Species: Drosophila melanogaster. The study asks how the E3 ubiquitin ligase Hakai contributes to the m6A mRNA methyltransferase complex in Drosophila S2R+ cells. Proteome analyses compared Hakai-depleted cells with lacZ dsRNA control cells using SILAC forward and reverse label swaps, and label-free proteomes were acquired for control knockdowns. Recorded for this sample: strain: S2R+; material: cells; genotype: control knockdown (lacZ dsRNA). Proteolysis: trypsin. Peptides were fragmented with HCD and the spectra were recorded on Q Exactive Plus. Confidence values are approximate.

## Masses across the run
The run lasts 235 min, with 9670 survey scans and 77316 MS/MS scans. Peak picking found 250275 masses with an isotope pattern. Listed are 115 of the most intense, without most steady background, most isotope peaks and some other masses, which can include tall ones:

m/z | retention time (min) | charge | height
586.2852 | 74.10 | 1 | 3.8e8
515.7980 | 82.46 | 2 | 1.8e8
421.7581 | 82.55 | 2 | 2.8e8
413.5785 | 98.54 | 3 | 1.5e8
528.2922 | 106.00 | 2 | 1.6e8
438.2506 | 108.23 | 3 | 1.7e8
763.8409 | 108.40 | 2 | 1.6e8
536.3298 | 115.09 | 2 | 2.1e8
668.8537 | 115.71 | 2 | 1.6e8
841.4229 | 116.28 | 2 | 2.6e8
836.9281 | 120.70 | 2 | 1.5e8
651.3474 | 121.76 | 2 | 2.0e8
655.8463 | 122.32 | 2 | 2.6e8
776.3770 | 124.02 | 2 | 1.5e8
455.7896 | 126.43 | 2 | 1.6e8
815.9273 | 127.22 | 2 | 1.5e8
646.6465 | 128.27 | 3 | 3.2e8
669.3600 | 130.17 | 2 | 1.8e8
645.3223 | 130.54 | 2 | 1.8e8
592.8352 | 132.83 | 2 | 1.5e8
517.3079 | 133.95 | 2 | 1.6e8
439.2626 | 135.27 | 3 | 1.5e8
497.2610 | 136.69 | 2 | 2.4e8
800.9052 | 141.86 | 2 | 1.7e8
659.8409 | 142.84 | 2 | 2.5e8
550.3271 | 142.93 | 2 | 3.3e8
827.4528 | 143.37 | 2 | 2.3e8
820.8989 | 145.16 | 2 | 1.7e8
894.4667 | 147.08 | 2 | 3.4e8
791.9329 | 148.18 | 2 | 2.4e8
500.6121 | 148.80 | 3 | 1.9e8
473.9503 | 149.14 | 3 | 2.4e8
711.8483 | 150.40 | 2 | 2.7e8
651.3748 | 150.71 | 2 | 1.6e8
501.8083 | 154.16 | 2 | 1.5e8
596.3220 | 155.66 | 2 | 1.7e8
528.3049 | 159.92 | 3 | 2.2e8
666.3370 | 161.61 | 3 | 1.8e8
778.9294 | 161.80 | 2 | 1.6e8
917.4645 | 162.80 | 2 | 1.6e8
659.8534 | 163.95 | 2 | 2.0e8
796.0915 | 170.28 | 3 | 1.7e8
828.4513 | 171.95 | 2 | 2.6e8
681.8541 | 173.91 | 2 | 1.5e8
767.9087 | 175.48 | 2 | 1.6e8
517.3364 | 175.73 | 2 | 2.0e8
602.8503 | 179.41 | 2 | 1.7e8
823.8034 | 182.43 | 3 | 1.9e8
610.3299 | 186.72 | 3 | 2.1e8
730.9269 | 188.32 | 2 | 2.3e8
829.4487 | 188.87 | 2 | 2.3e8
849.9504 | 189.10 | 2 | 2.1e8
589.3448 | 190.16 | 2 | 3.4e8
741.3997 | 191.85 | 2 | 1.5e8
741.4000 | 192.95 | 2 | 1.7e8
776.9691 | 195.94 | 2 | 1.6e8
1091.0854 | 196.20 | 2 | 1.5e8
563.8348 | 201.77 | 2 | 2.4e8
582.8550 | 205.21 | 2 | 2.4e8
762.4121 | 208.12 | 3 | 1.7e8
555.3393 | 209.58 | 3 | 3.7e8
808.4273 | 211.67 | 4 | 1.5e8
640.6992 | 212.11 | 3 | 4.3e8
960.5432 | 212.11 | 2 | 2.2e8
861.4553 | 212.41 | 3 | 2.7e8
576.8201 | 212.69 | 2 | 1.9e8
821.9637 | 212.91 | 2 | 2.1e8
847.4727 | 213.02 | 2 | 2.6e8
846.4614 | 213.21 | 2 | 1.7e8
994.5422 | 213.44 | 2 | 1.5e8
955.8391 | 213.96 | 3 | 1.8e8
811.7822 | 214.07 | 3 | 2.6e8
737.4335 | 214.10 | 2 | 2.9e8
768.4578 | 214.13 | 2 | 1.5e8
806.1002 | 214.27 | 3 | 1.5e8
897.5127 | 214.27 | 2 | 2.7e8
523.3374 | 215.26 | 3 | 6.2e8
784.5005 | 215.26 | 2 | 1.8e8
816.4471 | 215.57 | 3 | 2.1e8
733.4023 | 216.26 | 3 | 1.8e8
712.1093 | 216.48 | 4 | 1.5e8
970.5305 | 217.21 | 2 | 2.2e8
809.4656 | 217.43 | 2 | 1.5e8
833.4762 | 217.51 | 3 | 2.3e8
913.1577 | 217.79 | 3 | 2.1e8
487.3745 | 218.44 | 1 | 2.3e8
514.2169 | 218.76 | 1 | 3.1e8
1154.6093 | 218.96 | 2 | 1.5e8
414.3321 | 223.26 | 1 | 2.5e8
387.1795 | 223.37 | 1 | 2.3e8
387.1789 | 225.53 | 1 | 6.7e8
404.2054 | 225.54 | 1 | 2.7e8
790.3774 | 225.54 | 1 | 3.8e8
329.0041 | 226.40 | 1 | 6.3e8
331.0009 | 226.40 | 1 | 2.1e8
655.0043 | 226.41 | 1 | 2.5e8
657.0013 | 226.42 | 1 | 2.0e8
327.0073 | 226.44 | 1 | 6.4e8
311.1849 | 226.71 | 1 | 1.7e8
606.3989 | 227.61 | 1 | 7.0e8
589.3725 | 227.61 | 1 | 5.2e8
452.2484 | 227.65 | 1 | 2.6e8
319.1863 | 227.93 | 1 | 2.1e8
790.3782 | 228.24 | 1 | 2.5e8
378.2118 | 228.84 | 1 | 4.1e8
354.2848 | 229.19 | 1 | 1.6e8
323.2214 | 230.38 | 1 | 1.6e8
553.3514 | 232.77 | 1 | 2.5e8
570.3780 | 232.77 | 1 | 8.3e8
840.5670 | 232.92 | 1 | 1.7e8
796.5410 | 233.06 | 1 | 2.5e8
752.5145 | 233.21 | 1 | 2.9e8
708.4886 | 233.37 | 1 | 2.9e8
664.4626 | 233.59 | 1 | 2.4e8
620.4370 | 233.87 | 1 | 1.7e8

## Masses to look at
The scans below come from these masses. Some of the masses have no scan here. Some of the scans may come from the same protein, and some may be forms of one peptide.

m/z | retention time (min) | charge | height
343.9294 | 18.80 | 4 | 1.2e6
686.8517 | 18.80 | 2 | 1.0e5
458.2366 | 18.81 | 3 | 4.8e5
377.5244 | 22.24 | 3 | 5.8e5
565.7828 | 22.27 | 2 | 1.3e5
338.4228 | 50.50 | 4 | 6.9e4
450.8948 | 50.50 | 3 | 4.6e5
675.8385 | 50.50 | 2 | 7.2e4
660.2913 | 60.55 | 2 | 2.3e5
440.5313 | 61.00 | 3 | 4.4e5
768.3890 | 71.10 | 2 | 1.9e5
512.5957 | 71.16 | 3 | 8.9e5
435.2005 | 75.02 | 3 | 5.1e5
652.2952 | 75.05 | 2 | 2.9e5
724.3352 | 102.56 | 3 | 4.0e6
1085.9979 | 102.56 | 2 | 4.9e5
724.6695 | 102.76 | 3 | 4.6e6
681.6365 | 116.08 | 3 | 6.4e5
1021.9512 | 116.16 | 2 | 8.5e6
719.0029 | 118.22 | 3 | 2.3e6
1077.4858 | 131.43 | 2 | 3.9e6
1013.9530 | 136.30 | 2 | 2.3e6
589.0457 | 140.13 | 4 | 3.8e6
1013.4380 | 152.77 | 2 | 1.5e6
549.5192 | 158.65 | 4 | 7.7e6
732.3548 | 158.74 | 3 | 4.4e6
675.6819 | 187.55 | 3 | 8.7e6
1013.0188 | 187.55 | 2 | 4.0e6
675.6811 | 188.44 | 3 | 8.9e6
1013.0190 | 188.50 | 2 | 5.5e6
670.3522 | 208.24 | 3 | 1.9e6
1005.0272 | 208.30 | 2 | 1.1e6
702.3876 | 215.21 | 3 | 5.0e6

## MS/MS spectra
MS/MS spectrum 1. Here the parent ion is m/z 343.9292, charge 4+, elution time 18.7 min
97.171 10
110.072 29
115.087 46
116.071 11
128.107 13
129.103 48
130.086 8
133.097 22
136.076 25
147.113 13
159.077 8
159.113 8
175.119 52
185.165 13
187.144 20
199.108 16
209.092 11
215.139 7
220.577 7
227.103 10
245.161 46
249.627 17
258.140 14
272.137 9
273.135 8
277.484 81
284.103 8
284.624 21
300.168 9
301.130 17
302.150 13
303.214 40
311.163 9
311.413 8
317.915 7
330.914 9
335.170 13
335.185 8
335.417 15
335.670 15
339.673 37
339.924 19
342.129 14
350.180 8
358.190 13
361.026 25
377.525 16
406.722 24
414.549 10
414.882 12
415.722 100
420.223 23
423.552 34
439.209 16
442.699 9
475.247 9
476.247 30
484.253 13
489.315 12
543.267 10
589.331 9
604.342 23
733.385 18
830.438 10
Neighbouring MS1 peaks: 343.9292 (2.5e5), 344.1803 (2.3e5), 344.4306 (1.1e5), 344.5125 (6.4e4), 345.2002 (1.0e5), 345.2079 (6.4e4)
Peak annotations:
imm(H) 110.072
imm(Y) 136.076
y1 175.119
int. PE-CO 199.108
int. PE-H2O 209.092
int. PE 227.103
y4++ 245.161
b4++ 272.137
int. YH-CO 273.135
y7+++ 277.484
int. YH 301.130
y2 303.214
precursor-NH3++++ 339.673
precursor-NH3++++ iso1 339.924
int. PED 342.129
y6-H2O++ 358.190
y9+++ 377.525
y7++ 415.722
y10+++ 420.223
b7++ 442.699
y8-H2O++ 475.247
y8++ 484.253
y4 489.315
b4 543.267
y5 604.342
y6 733.385
y7 830.438
Suggested sequence: NKYHPEDSVKR - 0.99
Protein: Serrate RNA effector molecule homolog (Ars2, Q9V9K7)

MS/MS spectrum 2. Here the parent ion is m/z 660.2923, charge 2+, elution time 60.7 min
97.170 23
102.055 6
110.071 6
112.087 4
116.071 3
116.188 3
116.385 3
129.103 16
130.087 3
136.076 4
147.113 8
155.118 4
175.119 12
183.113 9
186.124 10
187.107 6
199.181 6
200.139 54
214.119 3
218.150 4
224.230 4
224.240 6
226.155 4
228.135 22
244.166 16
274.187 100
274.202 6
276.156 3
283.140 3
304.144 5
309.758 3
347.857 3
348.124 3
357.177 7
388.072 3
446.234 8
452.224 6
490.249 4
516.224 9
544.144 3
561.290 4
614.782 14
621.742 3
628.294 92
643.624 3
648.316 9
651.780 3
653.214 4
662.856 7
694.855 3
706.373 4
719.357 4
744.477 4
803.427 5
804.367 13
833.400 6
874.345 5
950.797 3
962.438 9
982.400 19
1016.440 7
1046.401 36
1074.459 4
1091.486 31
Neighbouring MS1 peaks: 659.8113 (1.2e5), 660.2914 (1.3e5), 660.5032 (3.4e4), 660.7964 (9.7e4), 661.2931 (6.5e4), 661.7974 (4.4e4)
Peak annotations:
imm(R-NH3) 112.087
y1 175.119
y2 274.187
b2 304.144
y4 446.234
b4-CH4SO 452.224
b4 516.224
precursor-CH4SO++ 628.294
precursor-NH3++ 651.780
y7 804.367
b7 874.345
b9-CH4SO 982.400
y9 1016.440
b9 1046.401
Suggested sequence: M[+15.9949]RPDWGDGDVR - 0.99
Protein: Serrate RNA effector molecule homolog (Ars2, Q9V9K7)
Probably co-isolated: NIEENASADVEK/2 at m/z 659.81, with y1 147.113, b2 228.135, y2 276.156, b3 357.177, y4 490.249, y5 561.290, y6 648.316, y7 719.357, y8 833.400, y9 962.438, y10 1091.486

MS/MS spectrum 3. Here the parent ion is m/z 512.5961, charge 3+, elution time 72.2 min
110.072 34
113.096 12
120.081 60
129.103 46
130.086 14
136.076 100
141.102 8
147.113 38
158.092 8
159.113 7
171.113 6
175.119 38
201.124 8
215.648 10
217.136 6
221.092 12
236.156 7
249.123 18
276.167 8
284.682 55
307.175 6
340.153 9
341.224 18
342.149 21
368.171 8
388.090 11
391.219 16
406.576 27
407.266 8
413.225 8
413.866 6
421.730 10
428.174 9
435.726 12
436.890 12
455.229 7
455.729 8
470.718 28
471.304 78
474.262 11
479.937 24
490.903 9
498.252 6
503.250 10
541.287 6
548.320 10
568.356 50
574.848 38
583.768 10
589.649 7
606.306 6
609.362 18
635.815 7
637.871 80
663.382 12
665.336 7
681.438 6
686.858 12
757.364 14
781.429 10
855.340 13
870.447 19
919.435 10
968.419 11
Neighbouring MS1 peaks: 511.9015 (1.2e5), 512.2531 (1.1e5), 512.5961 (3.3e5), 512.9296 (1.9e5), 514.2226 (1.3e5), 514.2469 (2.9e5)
Peak annotations:
imm(Y) 136.076
y1-NH3 158.092
y1 175.119
b2 221.092
y4++ 236.156
y5-NH3++ 276.167
y5++ 284.682
y6++ 341.224
b3 388.090
b7++ 428.174
b8-H3PO4++ 435.726
y4 471.304
precursor-H3PO4+++ 479.937
y5 568.356
y10++ 574.848
y11-H3PO4++ 609.362
y12-H3PO4++ 637.871
y6 681.438
y12++ 686.858
b7-H3PO4 757.364
b7 855.340
b8-H3PO4 870.447
b8 968.419
Suggested sequence: YGS[+79.9663]PVRDLPPAKR - 0.99
Protein: Serrate RNA effector molecule homolog (Ars2, Q9V9K7)

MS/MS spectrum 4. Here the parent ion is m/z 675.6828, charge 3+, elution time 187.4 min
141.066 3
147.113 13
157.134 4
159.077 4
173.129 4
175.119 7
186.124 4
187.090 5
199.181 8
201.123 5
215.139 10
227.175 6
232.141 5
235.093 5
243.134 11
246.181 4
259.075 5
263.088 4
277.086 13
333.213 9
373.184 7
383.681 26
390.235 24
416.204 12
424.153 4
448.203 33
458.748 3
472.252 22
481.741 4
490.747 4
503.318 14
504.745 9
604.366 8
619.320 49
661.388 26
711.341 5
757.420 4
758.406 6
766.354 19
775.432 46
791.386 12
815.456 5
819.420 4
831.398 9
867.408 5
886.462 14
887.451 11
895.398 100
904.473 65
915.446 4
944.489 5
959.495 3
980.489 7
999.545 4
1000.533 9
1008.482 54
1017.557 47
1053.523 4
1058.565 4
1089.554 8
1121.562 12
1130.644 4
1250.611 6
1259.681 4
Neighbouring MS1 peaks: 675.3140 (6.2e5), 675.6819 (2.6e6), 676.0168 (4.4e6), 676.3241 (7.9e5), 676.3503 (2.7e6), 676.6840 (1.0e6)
Peak annotations:
int. GT-H2O 141.066
y1 147.113
int. GT 159.077
int. LL-CO 199.181
int. TI 215.139
int. LL 227.175
int. EL 243.134
y2 246.181
int. M[+15.9949]E-H2O 259.075
int. M[+15.9949]E 277.086
y3 333.213
b3 373.184
b6++ 383.681
y4 390.235
int. FM[+15.9949]E 424.153
b7++ 448.203
b4 472.252
y5 503.318
b8++ 504.745
y6 604.366
b5 619.320
y7 661.388
b12++ 711.341
y8-H2O 757.420
y8-NH3 758.406
b6 766.354
y8 775.432
b7-CH4SO 831.398
a7 867.408
y9-H2O 886.462
y9-NH3 887.451
b7 895.398
y9 904.473
b8-CH4SO 944.489
a8 980.489
y10-H2O 999.545
y10-NH3 1000.533
b8 1008.482
y10 1017.557
b9 1121.562
y11 1130.644
b10 1250.611
y12 1259.681
Suggested sequence: RTDVFM[+15.9949]ELLENGTIGSVK - 0.99
Protein: Serrate RNA effector molecule homolog (Ars2, Q9V9K7)

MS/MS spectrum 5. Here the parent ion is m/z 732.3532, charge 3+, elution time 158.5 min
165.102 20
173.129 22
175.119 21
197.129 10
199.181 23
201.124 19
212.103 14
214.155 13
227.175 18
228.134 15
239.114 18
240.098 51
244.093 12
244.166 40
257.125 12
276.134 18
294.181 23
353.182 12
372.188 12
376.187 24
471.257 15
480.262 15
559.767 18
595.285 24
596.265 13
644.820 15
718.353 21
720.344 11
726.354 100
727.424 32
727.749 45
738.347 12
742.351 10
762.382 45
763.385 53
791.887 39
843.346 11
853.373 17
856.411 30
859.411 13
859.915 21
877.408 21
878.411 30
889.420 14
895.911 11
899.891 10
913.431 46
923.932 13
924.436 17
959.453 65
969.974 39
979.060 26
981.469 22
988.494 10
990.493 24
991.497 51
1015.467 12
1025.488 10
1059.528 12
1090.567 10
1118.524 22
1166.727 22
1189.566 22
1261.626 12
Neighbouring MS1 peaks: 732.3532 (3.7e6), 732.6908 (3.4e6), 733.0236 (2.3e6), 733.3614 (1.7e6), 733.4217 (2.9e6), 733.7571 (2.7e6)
Peak annotations:
int. LN 228.134
b2-H2O 239.114
b2-NH3 240.098
int. NE 244.093
b2 257.125
y2 294.181
b3-NH3 353.182
y3 480.262
y8++ 559.767
y9++ 595.285
b5-NH3 596.265
y10++ 644.820
y11++ 718.353
precursor-H2O+++ 726.354
y5 738.347
b6-H2O 742.351
y12++ 791.887
y6 853.373
y13++ 856.411
b7-H2O 889.420
y14++ 913.431
y15++ 969.974
y7 981.469
b8-H2O 988.494
y16-NH3++ 1025.488
b9-H2O 1059.528
y8 1118.524
y9 1189.566
Suggested sequence: QQLNEFFVAHKDEEWFK - 0.99
Protein: Serrate RNA effector molecule homolog (Ars2, Q9V9K7)

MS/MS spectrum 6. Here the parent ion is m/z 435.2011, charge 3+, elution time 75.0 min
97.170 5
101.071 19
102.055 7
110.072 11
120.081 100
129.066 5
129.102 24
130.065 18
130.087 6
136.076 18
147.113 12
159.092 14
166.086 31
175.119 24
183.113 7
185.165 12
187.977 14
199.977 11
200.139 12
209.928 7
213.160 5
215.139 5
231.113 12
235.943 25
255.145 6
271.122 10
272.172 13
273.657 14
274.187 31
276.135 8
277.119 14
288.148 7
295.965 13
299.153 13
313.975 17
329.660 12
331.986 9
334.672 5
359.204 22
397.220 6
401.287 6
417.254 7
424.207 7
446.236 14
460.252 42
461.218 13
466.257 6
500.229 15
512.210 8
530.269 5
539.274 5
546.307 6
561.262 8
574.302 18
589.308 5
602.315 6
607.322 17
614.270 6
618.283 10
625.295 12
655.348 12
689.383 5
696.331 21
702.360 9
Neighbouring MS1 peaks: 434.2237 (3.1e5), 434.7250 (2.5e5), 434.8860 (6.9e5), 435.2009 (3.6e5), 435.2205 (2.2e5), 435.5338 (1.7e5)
Compared with scan 2, the neutral mass is about 15.99 Da lighter. Shared peaks include scan 2's y1, y2 and y4. Shifted by that mass: scan 2's b2 to 288.148, b4 to 500.229.
Peak annotations:
imm(W) 159.092
y1 175.119
b2-NH3 271.122
y2 274.187
b2 288.148
y4 446.236
b4 500.229
y5 561.262
y6 618.283
Suggested sequence: MRPDWGDGDVR - 0.99
Protein: Serrate RNA effector molecule homolog (Ars2, Q9V9K7)
Probably co-isolated: SGTHELAFTSPR/3 at m/z 434.89, with y2 272.172, y3 359.204, y4 460.252, b5 512.210, y5 607.322, b6 625.295, b7 696.331

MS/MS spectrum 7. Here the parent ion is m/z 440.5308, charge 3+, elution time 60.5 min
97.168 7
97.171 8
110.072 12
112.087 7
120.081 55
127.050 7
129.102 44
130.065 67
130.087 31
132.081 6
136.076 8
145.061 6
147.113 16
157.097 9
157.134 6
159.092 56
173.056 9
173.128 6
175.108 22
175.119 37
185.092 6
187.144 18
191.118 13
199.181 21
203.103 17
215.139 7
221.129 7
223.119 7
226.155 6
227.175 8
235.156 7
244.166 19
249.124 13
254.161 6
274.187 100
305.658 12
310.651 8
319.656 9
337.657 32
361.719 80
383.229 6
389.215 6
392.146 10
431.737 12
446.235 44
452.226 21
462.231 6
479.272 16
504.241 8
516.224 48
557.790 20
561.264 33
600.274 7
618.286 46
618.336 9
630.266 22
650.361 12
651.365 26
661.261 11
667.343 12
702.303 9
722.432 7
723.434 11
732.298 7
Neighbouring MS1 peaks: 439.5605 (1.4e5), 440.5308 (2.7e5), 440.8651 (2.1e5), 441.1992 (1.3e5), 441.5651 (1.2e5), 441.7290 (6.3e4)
The same neutral mass as scan 2, at another charge and at about the same time. Recurring here: scan 2's b4, y1, y2 and y4.
Peak annotations:
imm(R-NH3) 112.087
imm(W) 159.092
y1 175.119
y2 274.187
y3 389.215
y4 446.235
b4-CH4SO 452.226
b4 516.224
y5 561.264
y6-H2O 600.274
y6 618.286
b5 702.303
Suggested sequence: M[+15.9949]RPDWGDGDVR - 0.99
Protein: Serrate RNA effector molecule homolog (Ars2, Q9V9K7)

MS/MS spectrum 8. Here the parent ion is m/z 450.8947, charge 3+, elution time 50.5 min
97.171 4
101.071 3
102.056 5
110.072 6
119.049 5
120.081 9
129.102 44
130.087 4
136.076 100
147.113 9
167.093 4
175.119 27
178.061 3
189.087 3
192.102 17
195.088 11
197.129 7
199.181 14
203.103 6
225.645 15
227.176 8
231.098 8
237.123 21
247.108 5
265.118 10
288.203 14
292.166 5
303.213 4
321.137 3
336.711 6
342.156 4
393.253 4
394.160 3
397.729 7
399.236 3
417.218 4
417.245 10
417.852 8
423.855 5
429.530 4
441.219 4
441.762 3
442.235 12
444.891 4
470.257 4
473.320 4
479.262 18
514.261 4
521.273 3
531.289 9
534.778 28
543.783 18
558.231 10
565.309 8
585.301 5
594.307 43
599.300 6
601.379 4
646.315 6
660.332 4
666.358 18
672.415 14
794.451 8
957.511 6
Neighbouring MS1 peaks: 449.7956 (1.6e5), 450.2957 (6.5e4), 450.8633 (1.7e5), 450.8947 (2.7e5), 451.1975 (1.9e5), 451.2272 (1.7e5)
Peak annotations:
imm(E) 102.056
imm(F) 120.081
imm(Y) 136.076
y1 175.119
int. TE-CO 203.103
y3++ 225.645
int. TE 231.098
a2 237.123
b2-H2O 247.108
b2 265.118
int. YK 292.166
y2 303.213
b3 394.160
y6++ 397.729
precursor-H2O+++ 444.891
y7-H2O++ 470.257
y7++ 479.262
y8-H2O++ 534.778
y8++ 543.783
y4 565.309
y9-H2O++ 585.301
y9++ 594.307
y5 666.358
y6 794.451
y7 957.511
Suggested sequence: YTEYKTDFKR - 0.99
Protein: Serrate RNA effector molecule homolog (Ars2, Q9V9K7)
Probably co-isolated: GHFTDM[+15.9949]DNEIR/3 at m/z 450.86, with b2 195.088, y2 288.203, b3 342.156, y3 417.245, y4 531.289, b5 558.231, y5 646.315

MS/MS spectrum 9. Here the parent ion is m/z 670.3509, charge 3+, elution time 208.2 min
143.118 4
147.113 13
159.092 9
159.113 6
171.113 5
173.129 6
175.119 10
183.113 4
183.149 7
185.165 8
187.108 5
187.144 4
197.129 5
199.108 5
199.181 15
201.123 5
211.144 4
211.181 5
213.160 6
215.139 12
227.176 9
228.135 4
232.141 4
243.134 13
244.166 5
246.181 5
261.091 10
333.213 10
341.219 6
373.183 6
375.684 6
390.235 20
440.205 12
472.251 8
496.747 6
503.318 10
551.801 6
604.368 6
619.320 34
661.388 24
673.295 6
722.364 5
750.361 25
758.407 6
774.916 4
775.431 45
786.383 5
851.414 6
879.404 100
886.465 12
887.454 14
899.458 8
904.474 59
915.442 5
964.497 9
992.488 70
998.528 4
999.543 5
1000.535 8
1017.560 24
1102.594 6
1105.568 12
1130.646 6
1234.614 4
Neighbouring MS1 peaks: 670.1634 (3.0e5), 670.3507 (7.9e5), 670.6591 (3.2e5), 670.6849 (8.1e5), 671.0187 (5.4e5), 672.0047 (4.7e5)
Compared with scan 4, the neutral mass is about 16.00 Da lighter. The peaks in common include that scan's y4, y5, y6, y7, y8, y9, y10 and y11. Moved by the same mass, divided by the ion's charge: that scan's b6 to 750.361, b6++ to 375.684, b7 to 879.404, b7++ to 440.205, b8 to 992.488.
Peak annotations:
int. IG-CO 143.118
y1 147.113
int. IG 171.113
y4-NH3++ 187.108
int. TI-CO 187.144
int. TI-H2O 197.129
int. LL-CO 199.181
int. TI 215.139
int. LL 227.176
int. EL 243.134
y2 246.181
int. ME 261.091
y3 333.213
b3 373.183
b6++ 375.684
y4 390.235
b7++ 440.205
b4 472.251
b8++ 496.747
y5 503.318
y6 604.368
b5 619.320
y7 661.388
a6 722.364
b6 750.361
y8-NH3 758.407
y8 775.431
a7 851.414
b7 879.404
y9-H2O 886.465
y9-NH3 887.454
y9 904.474
a8 964.497
b8 992.488
y10-H2O 999.543
y10-NH3 1000.535
y10 1017.560
b9 1105.568
y11 1130.646
b10 1234.614
Suggested sequence: RTDVFMELLENGTIGSVK - 0.99
Protein: Serrate RNA effector molecule homolog (Ars2, Q9V9K7)

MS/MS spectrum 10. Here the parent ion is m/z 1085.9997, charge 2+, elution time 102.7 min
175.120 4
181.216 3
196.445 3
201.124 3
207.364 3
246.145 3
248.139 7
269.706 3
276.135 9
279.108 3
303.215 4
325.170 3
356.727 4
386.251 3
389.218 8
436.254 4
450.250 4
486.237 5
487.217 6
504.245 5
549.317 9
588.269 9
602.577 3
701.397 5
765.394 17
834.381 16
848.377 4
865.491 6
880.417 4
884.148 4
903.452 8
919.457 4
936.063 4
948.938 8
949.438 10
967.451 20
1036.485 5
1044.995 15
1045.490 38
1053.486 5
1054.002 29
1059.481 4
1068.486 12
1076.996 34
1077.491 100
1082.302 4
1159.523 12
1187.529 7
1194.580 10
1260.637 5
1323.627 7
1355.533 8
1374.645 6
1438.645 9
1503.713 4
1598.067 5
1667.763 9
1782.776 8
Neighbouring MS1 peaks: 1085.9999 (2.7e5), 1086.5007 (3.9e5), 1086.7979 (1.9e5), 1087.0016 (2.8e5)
Peak annotations:
int. IS 201.124
a2 248.139
b2 276.135
y2 303.215
y3-CH4SO 386.251
b3 389.218
y3 450.250
b4-H2O 486.237
b4-NH3 487.217
b4 504.245
y4 549.317
b5-NH3 588.269
y6-CH4SO 701.397
y6 765.394
y14++ 834.381
b7 848.377
y7 880.417
y8-CH4SO 903.452
y8-H2O 949.438
y8 967.451
precursor-CH4SO++ 1054.002
precursor-H2O++ 1076.996
precursor-NH3++ 1077.491
b10-NH3 1187.529
y10 1194.580
y11 1323.627
y12-CH4SO 1374.645
y12 1438.645
y14 1667.763
y15 1782.776
Suggested sequence: QFLDTQDENISDSEVM[+15.9949]RK - 0.99
Protein: Serrate RNA effector molecule homolog (Ars2, Q9V9K7)

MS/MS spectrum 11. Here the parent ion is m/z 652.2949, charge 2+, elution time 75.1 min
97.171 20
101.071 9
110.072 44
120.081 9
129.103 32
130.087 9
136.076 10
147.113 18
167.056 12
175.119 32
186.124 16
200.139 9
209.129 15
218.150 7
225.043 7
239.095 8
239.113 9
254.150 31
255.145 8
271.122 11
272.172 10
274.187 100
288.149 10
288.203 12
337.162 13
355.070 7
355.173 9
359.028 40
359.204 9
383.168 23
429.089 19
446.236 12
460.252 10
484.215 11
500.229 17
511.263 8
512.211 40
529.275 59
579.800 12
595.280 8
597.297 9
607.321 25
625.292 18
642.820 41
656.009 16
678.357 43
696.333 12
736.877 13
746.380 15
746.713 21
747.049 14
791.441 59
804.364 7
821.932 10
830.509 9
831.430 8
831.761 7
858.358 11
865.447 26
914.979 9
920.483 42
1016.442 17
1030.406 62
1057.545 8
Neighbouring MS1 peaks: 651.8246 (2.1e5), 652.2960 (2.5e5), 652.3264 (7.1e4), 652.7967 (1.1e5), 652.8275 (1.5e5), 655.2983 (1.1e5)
The same neutral mass as scan 6, in a different charge state and at about the same time. Shared peaks include scan 6's b2, b4, y1, y2 and y4.
Peak annotations:
y1 175.119
b2-NH3 271.122
y2 274.187
b2 288.149
y4 446.236
b4 500.229
y7 804.364
b7 858.358
y9 1016.442
b9 1030.406
Suggested sequence: MRPDWGDGDVR - 0.99
Protein: Serrate RNA effector molecule homolog (Ars2, Q9V9K7)
Probably co-isolated: SGTHELAFTSPR/2 at m/z 651.82, with y2 272.172, y3 359.204, b4 383.168, y4 460.252, b5 512.211, y5 607.321, b6 625.292, y6 678.357, b7 696.333, y7 791.441, y8 920.483, y9 1057.545

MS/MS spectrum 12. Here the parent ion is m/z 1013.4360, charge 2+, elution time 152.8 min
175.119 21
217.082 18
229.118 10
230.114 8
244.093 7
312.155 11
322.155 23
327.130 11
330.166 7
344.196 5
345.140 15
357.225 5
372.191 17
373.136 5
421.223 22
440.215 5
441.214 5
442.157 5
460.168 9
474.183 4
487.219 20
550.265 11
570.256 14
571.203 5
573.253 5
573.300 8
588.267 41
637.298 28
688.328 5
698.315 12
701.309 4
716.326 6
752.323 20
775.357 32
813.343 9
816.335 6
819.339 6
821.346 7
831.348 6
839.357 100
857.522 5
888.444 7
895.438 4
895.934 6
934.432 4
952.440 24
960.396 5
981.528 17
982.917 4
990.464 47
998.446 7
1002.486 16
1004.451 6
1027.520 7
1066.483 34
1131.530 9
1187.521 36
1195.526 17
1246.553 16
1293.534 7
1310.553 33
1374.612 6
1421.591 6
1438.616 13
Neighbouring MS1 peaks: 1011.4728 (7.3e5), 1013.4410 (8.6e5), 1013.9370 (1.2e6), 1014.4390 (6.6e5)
Peak annotations:
y1 175.119
int. DT 217.082
int. LD 229.118
int. TQ 230.114
int. QD 244.093
int. LDT-H2O 312.155
y2 322.155
int. DTQ-H2O 327.130
int. LDT 330.166
a3 344.196
int. DTQ 345.140
y3-CH4SO 357.225
b3 372.191
int. QDE 373.136
y3 421.223
int. DTQD 460.168
int. TQDE 474.183
b4 487.219
y4 550.265
b5-H2O 570.256
y5-CH4SO 573.300
b5 588.267
y5 637.298
a6 688.328
b6-H2O 698.315
b6 716.326
y6 752.323
y7-CH4SO 775.357
b7-H2O 813.343
y14-NH3++ 819.339
y7-H2O 821.346
b7 831.348
y7 839.357
y8-CH4SO 888.444
y8-H2O 934.432
y8 952.440
b8 960.396
y9-CH4SO 1002.486
y9 1066.483
y10-CH4SO 1131.530
b10 1187.521
y10 1195.526
y11-CH4SO 1246.553
y11-NH3 1293.534
y11 1310.553
y12-CH4SO 1374.612
y12-NH3 1421.591
y12 1438.616
Suggested sequence: [-17.0265]-QFLDTQDENISDSEVM[+15.9949]R - 0.99
Protein: Serrate RNA effector molecule homolog (Ars2, Q9V9K7)

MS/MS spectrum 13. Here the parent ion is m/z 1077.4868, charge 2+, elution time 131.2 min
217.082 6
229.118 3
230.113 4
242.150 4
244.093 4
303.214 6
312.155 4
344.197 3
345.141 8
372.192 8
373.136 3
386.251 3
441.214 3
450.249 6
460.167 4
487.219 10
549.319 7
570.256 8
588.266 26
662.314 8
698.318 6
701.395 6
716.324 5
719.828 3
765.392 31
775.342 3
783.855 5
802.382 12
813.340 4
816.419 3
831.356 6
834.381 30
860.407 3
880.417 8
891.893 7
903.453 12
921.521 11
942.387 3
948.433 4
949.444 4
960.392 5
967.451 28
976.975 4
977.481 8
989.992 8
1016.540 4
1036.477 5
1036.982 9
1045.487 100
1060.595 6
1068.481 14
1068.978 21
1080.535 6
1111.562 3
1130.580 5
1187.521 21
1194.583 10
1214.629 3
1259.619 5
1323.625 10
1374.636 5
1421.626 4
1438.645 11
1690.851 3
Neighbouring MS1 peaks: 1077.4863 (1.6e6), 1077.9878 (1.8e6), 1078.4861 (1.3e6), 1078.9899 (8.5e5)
Compared with scan 10, the neutral mass is about 17.03 Da lighter. Recurring here: that scan's y4, y6, y7, y8, y10, y11, y12 and y14++. Shifted by that mass: scan 10's b3 to 372.192, b4 to 487.219, b7 to 831.356.
Peak annotations:
int. DT 217.082
int. LD 229.118
int. TQ 230.113
int. QD 244.093
y2 303.214
a3 344.197
int. DTQ 345.141
b3 372.192
int. QDE 373.136
y3-CH4SO 386.251
y3 450.249
int. DTQD 460.167
b4 487.219
y4 549.319
b5-H2O 570.256
b5 588.266
y11++ 662.314
b6-H2O 698.318
y6-CH4SO 701.395
b6 716.324
y12++ 719.828
y6 765.392
y13-NH3++ 775.342
y13++ 783.855
y14-CH4SO++ 802.382
b7-H2O 813.340
y7-CH4SO 816.419
b7 831.356
y14++ 834.381
y7 880.417
y15++ 891.893
y8-CH4SO 903.453
b8-H2O 942.387
y16++ 948.433
y8-H2O 949.444
b8 960.392
y8 967.451
y9-CH4SO 1016.540
precursor-CH4SO++ 1045.487
precursor-H2O++ 1068.481
precursor-NH3++ 1068.978
y9 1080.535
y10-CH4SO 1130.580
b10 1187.521
y10 1194.583
y11-CH4SO 1259.619
y11 1323.625
y12-NH3 1421.626
y12 1438.645
Suggested sequence: [-17.0265]-QFLDTQDENISDSEVM[+15.9949]RK - 0.99
Protein: Serrate RNA effector molecule homolog (Ars2, Q9V9K7)

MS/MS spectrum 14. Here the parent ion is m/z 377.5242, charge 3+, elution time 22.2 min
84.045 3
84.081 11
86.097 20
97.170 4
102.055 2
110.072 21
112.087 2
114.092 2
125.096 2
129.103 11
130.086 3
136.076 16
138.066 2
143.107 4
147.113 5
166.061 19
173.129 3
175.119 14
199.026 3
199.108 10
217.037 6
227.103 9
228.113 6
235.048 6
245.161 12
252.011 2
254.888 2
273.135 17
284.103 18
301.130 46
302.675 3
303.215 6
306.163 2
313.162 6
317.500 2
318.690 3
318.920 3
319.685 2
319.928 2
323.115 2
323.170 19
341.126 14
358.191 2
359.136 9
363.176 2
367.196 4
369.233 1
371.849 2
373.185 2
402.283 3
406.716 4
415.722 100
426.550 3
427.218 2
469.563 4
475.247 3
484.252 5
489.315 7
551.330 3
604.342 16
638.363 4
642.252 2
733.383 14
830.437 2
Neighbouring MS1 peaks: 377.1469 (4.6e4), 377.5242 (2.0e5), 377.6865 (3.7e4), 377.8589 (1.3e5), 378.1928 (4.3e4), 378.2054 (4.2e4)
Against scan 1, the neutral mass is about 242.14 Da lighter. The peaks in common include that scan's y2, y4, y4++, y5, y6, y7, y7++ and y8++. Moved by the same mass: scan 1's b4 to 301.130 (b2 here).
Peak annotations:
imm(E-H2O) 84.045
imm(K-NH3) 84.081
imm(E) 102.055
imm(H) 110.072
imm(R-NH3) 112.087
imm(Y) 136.076
y1 175.119
int. PE-CO 199.108
int. PE 227.103
y4++ 245.161
a2 273.135
b2 301.130
y5++ 302.675
y2 303.215
y8+++ 323.170
y6-H2O++ 358.191
y6++ 367.196
precursor-NH3+++ 371.849
y3 402.283
y7-H2O++ 406.716
y7++ 415.722
y8-H2O++ 475.247
y8++ 484.252
y4 489.315
y5 604.342
b5 642.252
y6 733.383
y7 830.437
Suggested sequence: YHPEDSVKR - 0.99
Protein: Serrate RNA effector molecule homolog (Ars2, Q9V9K7)

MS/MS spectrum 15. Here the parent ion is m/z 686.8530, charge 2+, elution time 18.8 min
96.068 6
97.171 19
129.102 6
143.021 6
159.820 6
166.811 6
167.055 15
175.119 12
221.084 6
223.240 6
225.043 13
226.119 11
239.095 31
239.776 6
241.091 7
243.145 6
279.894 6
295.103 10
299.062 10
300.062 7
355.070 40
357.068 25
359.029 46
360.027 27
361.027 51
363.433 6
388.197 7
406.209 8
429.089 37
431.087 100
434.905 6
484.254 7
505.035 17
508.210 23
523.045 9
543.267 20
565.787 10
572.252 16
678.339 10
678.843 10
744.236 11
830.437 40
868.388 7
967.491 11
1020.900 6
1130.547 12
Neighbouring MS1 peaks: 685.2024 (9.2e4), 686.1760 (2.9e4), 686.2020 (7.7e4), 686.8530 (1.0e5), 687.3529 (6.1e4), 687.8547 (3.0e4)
Same neutral mass as scan 1, in a different charge state and at about the same time. The peaks in common include that scan's b4, y1, y7 and y8++.
Peak annotations:
y1 175.119
b2-NH3 226.119
b2 243.145
b3-H2O 388.197
b3 406.209
y8++ 484.254
b4 543.267
y9++ 565.787
precursor-NH3++ 678.339
precursor-NH3++ iso1 678.843
y7 830.437
y8 967.491
Suggested sequence: NKYHPEDSVKR - 0.90
Protein: Serrate RNA effector molecule homolog (Ars2, Q9V9K7)

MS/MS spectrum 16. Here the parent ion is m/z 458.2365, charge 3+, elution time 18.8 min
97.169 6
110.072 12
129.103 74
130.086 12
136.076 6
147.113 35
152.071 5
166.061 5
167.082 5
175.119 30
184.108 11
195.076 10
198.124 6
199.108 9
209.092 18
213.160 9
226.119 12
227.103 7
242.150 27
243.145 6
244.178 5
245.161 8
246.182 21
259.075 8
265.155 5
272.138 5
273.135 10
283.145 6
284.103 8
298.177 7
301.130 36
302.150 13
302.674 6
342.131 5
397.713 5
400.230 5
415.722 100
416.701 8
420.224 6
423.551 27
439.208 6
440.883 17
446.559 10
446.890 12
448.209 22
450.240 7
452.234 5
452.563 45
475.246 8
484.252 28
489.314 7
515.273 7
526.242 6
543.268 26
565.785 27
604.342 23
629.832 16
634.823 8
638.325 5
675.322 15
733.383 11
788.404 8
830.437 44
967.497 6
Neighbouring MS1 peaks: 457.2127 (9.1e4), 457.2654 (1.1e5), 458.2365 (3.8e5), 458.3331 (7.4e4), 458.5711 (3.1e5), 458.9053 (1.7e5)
Same neutral mass as scan 1, at another charge and at about the same time. Shared peaks include scan 1's y4, y4++, y5, y6, y7, y7++, y8++ and y10+++.
Peak annotations:
imm(H) 110.072
imm(Y) 136.076
y1 175.119
int. PE-CO 199.108
int. PE-H2O 209.092
b2-NH3 226.119
int. PE 227.103
b2 243.145
y4++ 245.161
b4++ 272.138
int. YH-CO 273.135
int. YH 301.130
y5++ 302.674
int. PED 342.131
y7++ 415.722
y10+++ 420.224
precursor-H2O+++ 452.234
precursor-NH3+++ 452.563
y8-H2O++ 475.246
y8++ 484.252
y4 489.314
a4 515.273
b4-NH3 526.242
b4 543.268
y9++ 565.785
y5 604.342
y10++ 629.832
y6 733.383
y7 830.437
y8 967.497
Suggested sequence: NKYHPEDSVKR - 0.99
Protein: Serrate RNA effector molecule homolog (Ars2, Q9V9K7)

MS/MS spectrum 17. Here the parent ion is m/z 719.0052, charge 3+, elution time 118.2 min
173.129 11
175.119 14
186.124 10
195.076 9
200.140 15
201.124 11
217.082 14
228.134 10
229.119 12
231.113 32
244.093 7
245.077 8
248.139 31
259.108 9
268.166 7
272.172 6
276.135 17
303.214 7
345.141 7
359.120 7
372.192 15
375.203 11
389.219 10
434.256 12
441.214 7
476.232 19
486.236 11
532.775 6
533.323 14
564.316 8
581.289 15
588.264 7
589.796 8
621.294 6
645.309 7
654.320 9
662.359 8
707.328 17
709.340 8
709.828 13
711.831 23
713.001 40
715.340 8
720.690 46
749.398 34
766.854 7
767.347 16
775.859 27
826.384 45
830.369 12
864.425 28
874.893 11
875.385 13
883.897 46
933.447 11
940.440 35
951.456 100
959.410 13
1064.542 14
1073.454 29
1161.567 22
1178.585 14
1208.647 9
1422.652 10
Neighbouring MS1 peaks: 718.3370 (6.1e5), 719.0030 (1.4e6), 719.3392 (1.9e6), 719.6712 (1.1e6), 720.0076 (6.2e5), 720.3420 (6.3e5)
Compared with scan 10, this peptide measures about 15.99 Da lighter. The peaks in common include that scan's b2, b3 and y2. Shifted by that mass: that scan's y3 to 434.256, y4 to 533.323, y6 to 749.398, y7 to 864.425, y8 to 951.456.
Peak annotations:
int. IS-CO 173.129
int. NI-CO 200.140
int. IS 201.124
int. DT 217.082
int. NI 228.134
int. LD 229.119
int. QD 244.093
int. DE 245.077
a2 248.139
b2-NH3 259.108
b2 276.135
y2 303.214
int. DTQ 345.141
int. DEN 359.120
b3-NH3 372.192
y6++ 375.203
b3 389.219
y3 434.256
y8++ 476.232
b4-H2O 486.236
y9++ 532.775
y4 533.323
b5-NH3 588.264
y10++ 589.796
y11-H2O++ 645.309
y11++ 654.320
y12++ 711.831
precursor-H2O+++ 713.001
b6-H2O 715.340
y6 749.398
y13-H2O++ 766.854
y13-NH3++ 767.347
y13++ 775.859
y14++ 826.384
b7-H2O 830.369
y7 864.425
y15-H2O++ 874.893
y15-NH3++ 875.385
y15++ 883.897
y8-H2O 933.447
y16++ 940.440
y8 951.456
b8-H2O 959.410
y9 1064.542
b9-H2O 1073.454
y10-NH3 1161.567
y10 1178.585
y12 1422.652
Suggested sequence: QFLDTQDENISDSEVMRK - 0.99
Protein: Serrate RNA effector molecule homolog (Ars2, Q9V9K7)

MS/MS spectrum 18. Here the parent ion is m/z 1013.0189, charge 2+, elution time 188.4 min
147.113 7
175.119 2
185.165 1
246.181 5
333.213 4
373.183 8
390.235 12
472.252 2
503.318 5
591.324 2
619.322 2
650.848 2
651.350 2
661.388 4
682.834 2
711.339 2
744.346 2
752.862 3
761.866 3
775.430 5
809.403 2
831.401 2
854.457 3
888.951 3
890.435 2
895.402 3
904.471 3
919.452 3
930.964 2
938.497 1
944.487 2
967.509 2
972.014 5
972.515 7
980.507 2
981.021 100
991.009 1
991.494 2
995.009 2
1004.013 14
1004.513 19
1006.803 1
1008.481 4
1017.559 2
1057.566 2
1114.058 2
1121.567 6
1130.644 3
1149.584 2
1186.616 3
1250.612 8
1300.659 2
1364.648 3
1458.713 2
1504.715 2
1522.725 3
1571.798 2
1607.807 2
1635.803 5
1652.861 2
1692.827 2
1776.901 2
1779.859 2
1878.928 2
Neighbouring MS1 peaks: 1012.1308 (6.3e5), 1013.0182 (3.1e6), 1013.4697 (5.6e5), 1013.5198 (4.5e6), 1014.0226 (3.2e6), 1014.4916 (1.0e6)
Same neutral mass as scan 4, in a different charge state. The peaks in common include scan 4's y3, y4, y5, y7, y8, y9, y10 and y11.
Peak annotations:
y1 147.113
y2 246.181
y3 333.213
b3 373.183
y4 390.235
b4 472.252
y5 503.318
a5 591.324
b5 619.322
y7 661.388
b11++ 682.834
b12++ 711.339
b13-H2O++ 752.862
b13++ 761.866
y8 775.430
b14-H2O++ 809.403
b7-CH4SO 831.401
b16++ 890.435
b7 895.402
y9 904.471
b17-H2O++ 930.964
b8-CH4SO 944.487
precursor-CH4SO++ 981.021
precursor-H2O++ 1004.013
precursor-NH3++ 1004.513
b8 1008.481
y10 1017.559
b9-CH4SO 1057.566
b9 1121.567
y11 1130.644
b10-CH4SO 1186.616
b10 1250.612
b11-CH4SO 1300.659
b11 1364.648
b13-H2O 1504.715
b13 1522.725
b14-CH4SO 1571.798
a14 1607.807
b14 1635.803
y15 1652.861
b15 1692.827
b16 1779.859
b17 1878.928
Suggested sequence: RTDVFM[+15.9949]ELLENGTIGSVK - 0.99
Protein: Serrate RNA effector molecule homolog (Ars2, Q9V9K7)

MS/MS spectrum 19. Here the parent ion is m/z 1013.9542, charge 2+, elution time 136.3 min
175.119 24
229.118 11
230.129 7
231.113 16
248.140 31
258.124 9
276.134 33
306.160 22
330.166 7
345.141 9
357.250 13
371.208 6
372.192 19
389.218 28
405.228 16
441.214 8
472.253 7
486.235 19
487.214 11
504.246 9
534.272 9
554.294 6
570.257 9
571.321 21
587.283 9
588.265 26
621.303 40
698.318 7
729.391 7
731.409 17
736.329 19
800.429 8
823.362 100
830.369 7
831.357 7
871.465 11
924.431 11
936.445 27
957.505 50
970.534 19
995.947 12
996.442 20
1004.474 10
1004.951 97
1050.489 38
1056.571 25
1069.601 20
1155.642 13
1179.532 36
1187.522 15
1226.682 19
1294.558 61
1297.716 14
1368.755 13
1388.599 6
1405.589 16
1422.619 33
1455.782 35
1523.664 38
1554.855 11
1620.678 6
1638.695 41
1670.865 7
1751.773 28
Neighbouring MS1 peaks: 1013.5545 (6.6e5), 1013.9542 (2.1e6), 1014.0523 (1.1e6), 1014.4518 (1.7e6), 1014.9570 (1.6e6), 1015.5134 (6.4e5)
Compared with scan 17, the neutral mass is about 128.10 Da lighter. Recurring here: scan 17's b2 and b3. Shifted by that mass: that scan's y2 to 175.119 (y1 here), y3 to 306.160 (y2 here), y4 to 405.228 (y3 here), y6 to 621.303 (y5 here), y7 to 736.329 (y6 here).
Peak annotations:
y1 175.119
int. LD 229.118
a2 248.140
b2-H2O 258.124
b2 276.134
y2 306.160
int. LDT 330.166
int. DTQ 345.141
b3-H2O 371.208
b3-NH3 372.192
b3 389.218
y3 405.228
b4-H2O 486.235
b4-NH3 487.214
b4 504.246
y4 534.272
b5-H2O 587.283
b5-NH3 588.265
y5 621.303
y6 736.329
y7 823.362
b7-H2O 830.369
b7-NH3 831.357
y8 936.445
precursor-H2O++ 1004.951
y9 1050.489
y10 1179.532
b10-NH3 1187.522
y11 1294.558
b12-H2O 1388.599
y12-NH3 1405.589
y12 1422.619
y13 1523.664
y14-H2O 1620.678
y14 1638.695
y15 1751.773
Suggested sequence: QFLDTQDENISDSEVMR - 0.99
Protein: Serrate RNA effector molecule homolog (Ars2, Q9V9K7)
Probably co-isolated: SKANAVSAAAVVPEPYNPLK/2 at m/z 1013.55, with y3 357.250, b5 472.253, b6 571.321, b8 729.391, y6 731.409, b9 800.429, b10 871.465, y8 957.505, b11 970.534, y9 1056.571, b12 1069.601, y10 1155.642, y11 1226.682, y12 1297.716, y13 1368.755, y14 1455.782, y15 1554.855

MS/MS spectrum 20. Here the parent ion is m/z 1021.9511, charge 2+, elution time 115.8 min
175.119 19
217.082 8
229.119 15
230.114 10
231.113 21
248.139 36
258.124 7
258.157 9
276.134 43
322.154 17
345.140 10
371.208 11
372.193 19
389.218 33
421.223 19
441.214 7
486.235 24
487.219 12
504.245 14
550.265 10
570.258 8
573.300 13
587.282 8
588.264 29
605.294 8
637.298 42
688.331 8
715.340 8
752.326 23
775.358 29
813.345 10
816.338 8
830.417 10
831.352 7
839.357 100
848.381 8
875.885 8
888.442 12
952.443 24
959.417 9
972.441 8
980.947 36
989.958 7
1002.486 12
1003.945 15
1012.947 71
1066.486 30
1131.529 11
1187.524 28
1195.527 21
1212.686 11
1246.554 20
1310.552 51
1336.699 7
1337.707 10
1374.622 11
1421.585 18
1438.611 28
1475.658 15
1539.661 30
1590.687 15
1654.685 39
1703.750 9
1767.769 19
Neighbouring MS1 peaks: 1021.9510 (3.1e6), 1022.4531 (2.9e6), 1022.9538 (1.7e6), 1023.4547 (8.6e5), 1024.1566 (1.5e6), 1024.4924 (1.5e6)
Relative to scan 19, the neutral mass is about 15.99 Da heavier. Recurring here: that scan's b2, b3, b4 and y1. Shifted by that mass: scan 19's y2 to 322.154, y3 to 421.223, y4 to 550.265, y5 to 637.298, y6 to 752.326.
Peak annotations:
y1 175.119
int. DT 217.082
int. LD 229.119
int. TQ 230.114
a2 248.139
b2-H2O 258.124
y2-CH4SO 258.157
b2 276.134
y2 322.154
int. DTQ 345.140
b3-H2O 371.208
b3-NH3 372.193
b3 389.218
y3 421.223
b4-H2O 486.235
b4-NH3 487.219
b4 504.245
y4 550.265
y5-CH4SO 573.300
b5-H2O 587.282
b5-NH3 588.264
b5 605.294
y5 637.298
y6-CH4SO 688.331
b6-H2O 715.340
y6 752.326
y7-CH4SO 775.358
b7-NH3 831.352
y7 839.357
b7 848.381
y8-CH4SO 888.442
y8 952.443
b8-H2O 959.417
precursor-CH4SO++ 989.958
y9-CH4SO 1002.486
precursor-H2O++ 1012.947
y9 1066.486
y10-CH4SO 1131.529
b10-NH3 1187.524
y10 1195.527
y11-CH4SO 1246.554
y11 1310.552
y12-CH4SO 1374.622
y12-NH3 1421.585
y12 1438.611
y13-CH4SO 1475.658
y13 1539.661
y14-CH4SO 1590.687
y14 1654.685
b15-H2O 1703.750
y15 1767.769
Suggested sequence: QFLDTQDENISDSEVM[+15.9949]R - 0.99
Protein: Serrate RNA effector molecule homolog (Ars2, Q9V9K7)

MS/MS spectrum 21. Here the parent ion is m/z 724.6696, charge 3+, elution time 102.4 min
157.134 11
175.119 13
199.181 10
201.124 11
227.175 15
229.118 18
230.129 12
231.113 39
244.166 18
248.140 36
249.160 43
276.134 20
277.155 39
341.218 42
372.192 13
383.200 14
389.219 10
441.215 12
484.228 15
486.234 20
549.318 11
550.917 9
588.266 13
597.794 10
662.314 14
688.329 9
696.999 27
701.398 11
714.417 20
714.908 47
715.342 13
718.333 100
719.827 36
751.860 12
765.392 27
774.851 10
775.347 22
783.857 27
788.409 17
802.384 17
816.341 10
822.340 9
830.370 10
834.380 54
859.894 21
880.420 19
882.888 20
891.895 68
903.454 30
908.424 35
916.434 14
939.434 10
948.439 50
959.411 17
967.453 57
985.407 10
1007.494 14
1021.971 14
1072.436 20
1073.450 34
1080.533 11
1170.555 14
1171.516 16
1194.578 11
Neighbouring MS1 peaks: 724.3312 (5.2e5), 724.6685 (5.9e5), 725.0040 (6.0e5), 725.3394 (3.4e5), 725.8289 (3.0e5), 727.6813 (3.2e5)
Peak annotations:
int. IS 201.124
int. LD 229.118
a2 248.140
b2 276.134
b3-NH3 372.192
y6++ 383.200
b3 389.219
y8++ 484.228
b4-H2O 486.234
y4 549.318
b5-NH3 588.266
y10++ 597.794
y11++ 662.314
y6-CH4SO 701.398
b6-H2O 715.342
precursor-H2O+++ 718.333
y12++ 719.827
y13-CH4SO++ 751.860
y6 765.392
y13-H2O++ 774.851
y13-NH3++ 775.347
y13++ 783.857
y14-CH4SO++ 802.384
b7-H2O 830.370
y14++ 834.380
y15-CH4SO++ 859.894
y7 880.420
y15-H2O++ 882.888
y15++ 891.895
y8-CH4SO 903.454
y16-CH4SO++ 916.434
y16-H2O++ 939.434
y16++ 948.439
b8-H2O 959.411
y8 967.453
y17++ 1021.971
b9-H2O 1073.450
y9 1080.533
y10 1194.578
Suggested sequence: QFLDTQDENISDSEVM[+15.9949]RK via the M+1 peak - 0.99
Protein: Serrate RNA effector molecule homolog (Ars2, Q9V9K7)

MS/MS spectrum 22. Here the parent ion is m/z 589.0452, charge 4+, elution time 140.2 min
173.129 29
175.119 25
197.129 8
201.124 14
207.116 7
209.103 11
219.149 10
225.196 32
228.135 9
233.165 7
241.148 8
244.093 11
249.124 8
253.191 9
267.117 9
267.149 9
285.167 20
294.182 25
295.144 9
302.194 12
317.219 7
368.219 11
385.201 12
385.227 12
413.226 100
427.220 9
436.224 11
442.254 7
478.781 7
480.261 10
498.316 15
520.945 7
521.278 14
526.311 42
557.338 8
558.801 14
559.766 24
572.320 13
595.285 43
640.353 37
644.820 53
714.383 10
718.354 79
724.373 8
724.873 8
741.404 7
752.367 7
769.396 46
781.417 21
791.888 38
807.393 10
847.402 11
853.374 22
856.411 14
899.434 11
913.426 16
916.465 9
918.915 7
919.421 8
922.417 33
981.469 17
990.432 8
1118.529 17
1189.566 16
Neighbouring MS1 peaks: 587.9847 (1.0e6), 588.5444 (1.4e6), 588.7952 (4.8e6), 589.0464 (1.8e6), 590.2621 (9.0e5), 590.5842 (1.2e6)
Peak annotations:
b3++ 207.116
int. AH 209.103
int. LN 228.135
int. NE 244.093
int. FF-CO 267.149
b2 285.167
y2 294.182
int. FF 295.144
b6++ 385.201
a3 385.227
b3 413.226
y3 480.261
a4 498.316
b4 526.311
y8++ 559.766
y9++ 595.285
b5 640.353
y10++ 644.820
y11++ 718.354
a6 741.404
b6-NH3 752.367
b6 769.396
y12++ 791.888
y13-H2O++ 847.402
y6 853.374
y13++ 856.411
b7-NH3 899.434
y14++ 913.426
b7 916.465
y7 981.469
y8 1118.529
y9 1189.566
Suggested sequence: RQQLNEFFVAHKDEEWFK via the M+2 peak - 0.99
Protein: Serrate RNA effector molecule homolog (Ars2, Q9V9K7)

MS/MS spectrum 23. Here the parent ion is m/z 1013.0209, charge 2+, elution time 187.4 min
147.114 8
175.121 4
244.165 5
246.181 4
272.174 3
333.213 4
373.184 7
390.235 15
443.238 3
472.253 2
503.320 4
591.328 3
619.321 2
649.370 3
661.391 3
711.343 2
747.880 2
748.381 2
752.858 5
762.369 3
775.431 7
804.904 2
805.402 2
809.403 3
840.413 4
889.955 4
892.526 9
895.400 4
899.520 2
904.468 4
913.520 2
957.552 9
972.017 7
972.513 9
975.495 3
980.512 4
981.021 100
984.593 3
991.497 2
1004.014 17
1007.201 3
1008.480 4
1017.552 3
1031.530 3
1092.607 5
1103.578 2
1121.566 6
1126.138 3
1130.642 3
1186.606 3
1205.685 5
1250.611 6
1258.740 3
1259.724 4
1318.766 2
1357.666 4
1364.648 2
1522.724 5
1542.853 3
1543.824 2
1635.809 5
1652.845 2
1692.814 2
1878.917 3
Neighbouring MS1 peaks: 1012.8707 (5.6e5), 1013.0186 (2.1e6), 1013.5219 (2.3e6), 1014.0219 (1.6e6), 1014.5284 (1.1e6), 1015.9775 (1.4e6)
Same neutral mass as scan 4, in a different charge state and at about the same time. The peaks in common include scan 4's y3, y4, y5, y7, y8, y9, y10 and y11.
Peak annotations:
y1 147.114
y2 246.181
y3 333.213
b3 373.184
y4 390.235
b4 472.253
y5 503.320
a5 591.328
b5 619.321
y7 661.391
b12++ 711.343
b13-H2O++ 752.858
y8 775.431
b14-H2O++ 809.403
b7 895.400
y9 904.468
precursor-CH4SO++ 981.021
precursor-H2O++ 1004.014
b8 1008.480
y10 1017.552
b9 1121.566
y11 1130.642
b10-CH4SO 1186.606
b10 1250.611
b11 1364.648
b13 1522.724
b14 1635.809
y15 1652.845
b15 1692.814
b17 1878.917
Suggested sequence: RTDVFM[+15.9949]ELLENGTIGSVK - 0.99
Protein: Serrate RNA effector molecule homolog (Ars2, Q9V9K7)

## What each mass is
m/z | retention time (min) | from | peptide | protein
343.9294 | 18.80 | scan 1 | NKYHPEDSVKR | Ars2
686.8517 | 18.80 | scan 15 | NKYHPEDSVKR | Ars2
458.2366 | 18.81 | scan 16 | NKYHPEDSVKR | Ars2
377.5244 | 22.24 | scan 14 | YHPEDSVKR | Ars2
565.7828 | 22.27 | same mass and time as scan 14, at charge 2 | YHPEDSVKR | Ars2
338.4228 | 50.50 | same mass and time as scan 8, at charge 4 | YTEYKTDFKR | Ars2
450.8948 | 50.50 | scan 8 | YTEYKTDFKR | Ars2
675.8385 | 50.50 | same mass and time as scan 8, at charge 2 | YTEYKTDFKR | Ars2
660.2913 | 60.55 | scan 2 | M[+15.9949]RPDWGDGDVR | Ars2
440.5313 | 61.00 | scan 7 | M[+15.9949]RPDWGDGDVR | Ars2
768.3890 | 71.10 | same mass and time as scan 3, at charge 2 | YGS[+79.9663]PVRDLPPAKR | Ars2
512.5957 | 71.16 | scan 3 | YGS[+79.9663]PVRDLPPAKR | Ars2
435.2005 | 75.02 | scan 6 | MRPDWGDGDVR | Ars2
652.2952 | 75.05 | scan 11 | MRPDWGDGDVR | Ars2
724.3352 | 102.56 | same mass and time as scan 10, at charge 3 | QFLDTQDENISDSEVM[+15.9949]RK | Ars2
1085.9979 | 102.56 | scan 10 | QFLDTQDENISDSEVM[+15.9949]RK | Ars2
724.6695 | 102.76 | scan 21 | QFLDTQDENISDSEVM[+15.9949]RK via the M+1 peak | Ars2
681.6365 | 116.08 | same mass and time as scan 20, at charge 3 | QFLDTQDENISDSEVM[+15.9949]R | Ars2
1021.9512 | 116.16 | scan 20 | QFLDTQDENISDSEVM[+15.9949]R | Ars2
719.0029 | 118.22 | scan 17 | QFLDTQDENISDSEVMRK | Ars2
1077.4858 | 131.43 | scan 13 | [-17.0265]-QFLDTQDENISDSEVM[+15.9949]RK | Ars2
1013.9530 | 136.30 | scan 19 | QFLDTQDENISDSEVMR | Ars2
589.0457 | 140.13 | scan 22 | RQQLNEFFVAHKDEEWFK via the M+2 peak | Ars2
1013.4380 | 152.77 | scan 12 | [-17.0265]-QFLDTQDENISDSEVM[+15.9949]R | Ars2
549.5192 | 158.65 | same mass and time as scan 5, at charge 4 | QQLNEFFVAHKDEEWFK | Ars2
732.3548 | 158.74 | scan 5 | QQLNEFFVAHKDEEWFK | Ars2
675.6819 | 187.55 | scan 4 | RTDVFM[+15.9949]ELLENGTIGSVK | Ars2
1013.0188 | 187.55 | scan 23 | RTDVFM[+15.9949]ELLENGTIGSVK | Ars2
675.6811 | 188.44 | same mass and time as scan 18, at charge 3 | RTDVFM[+15.9949]ELLENGTIGSVK | Ars2
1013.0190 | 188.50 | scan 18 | RTDVFM[+15.9949]ELLENGTIGSVK | Ars2
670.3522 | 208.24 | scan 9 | RTDVFMELLENGTIGSVK | Ars2
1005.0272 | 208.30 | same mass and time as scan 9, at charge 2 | RTDVFMELLENGTIGSVK | Ars2
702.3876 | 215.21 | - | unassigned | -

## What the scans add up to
- Scans 1, 2, 3, 4, 5, 6, 7, 8, 9, 10, 11, 12, 13, 14, 15, 16, 17, 18, 19, 20, 21, 22 and 23: 10 peptides of Serrate RNA effector molecule homolog (Ars2, Q9V9K7). These scans cover residues 79-102, 160-215 and 226-243 of its 943 residues.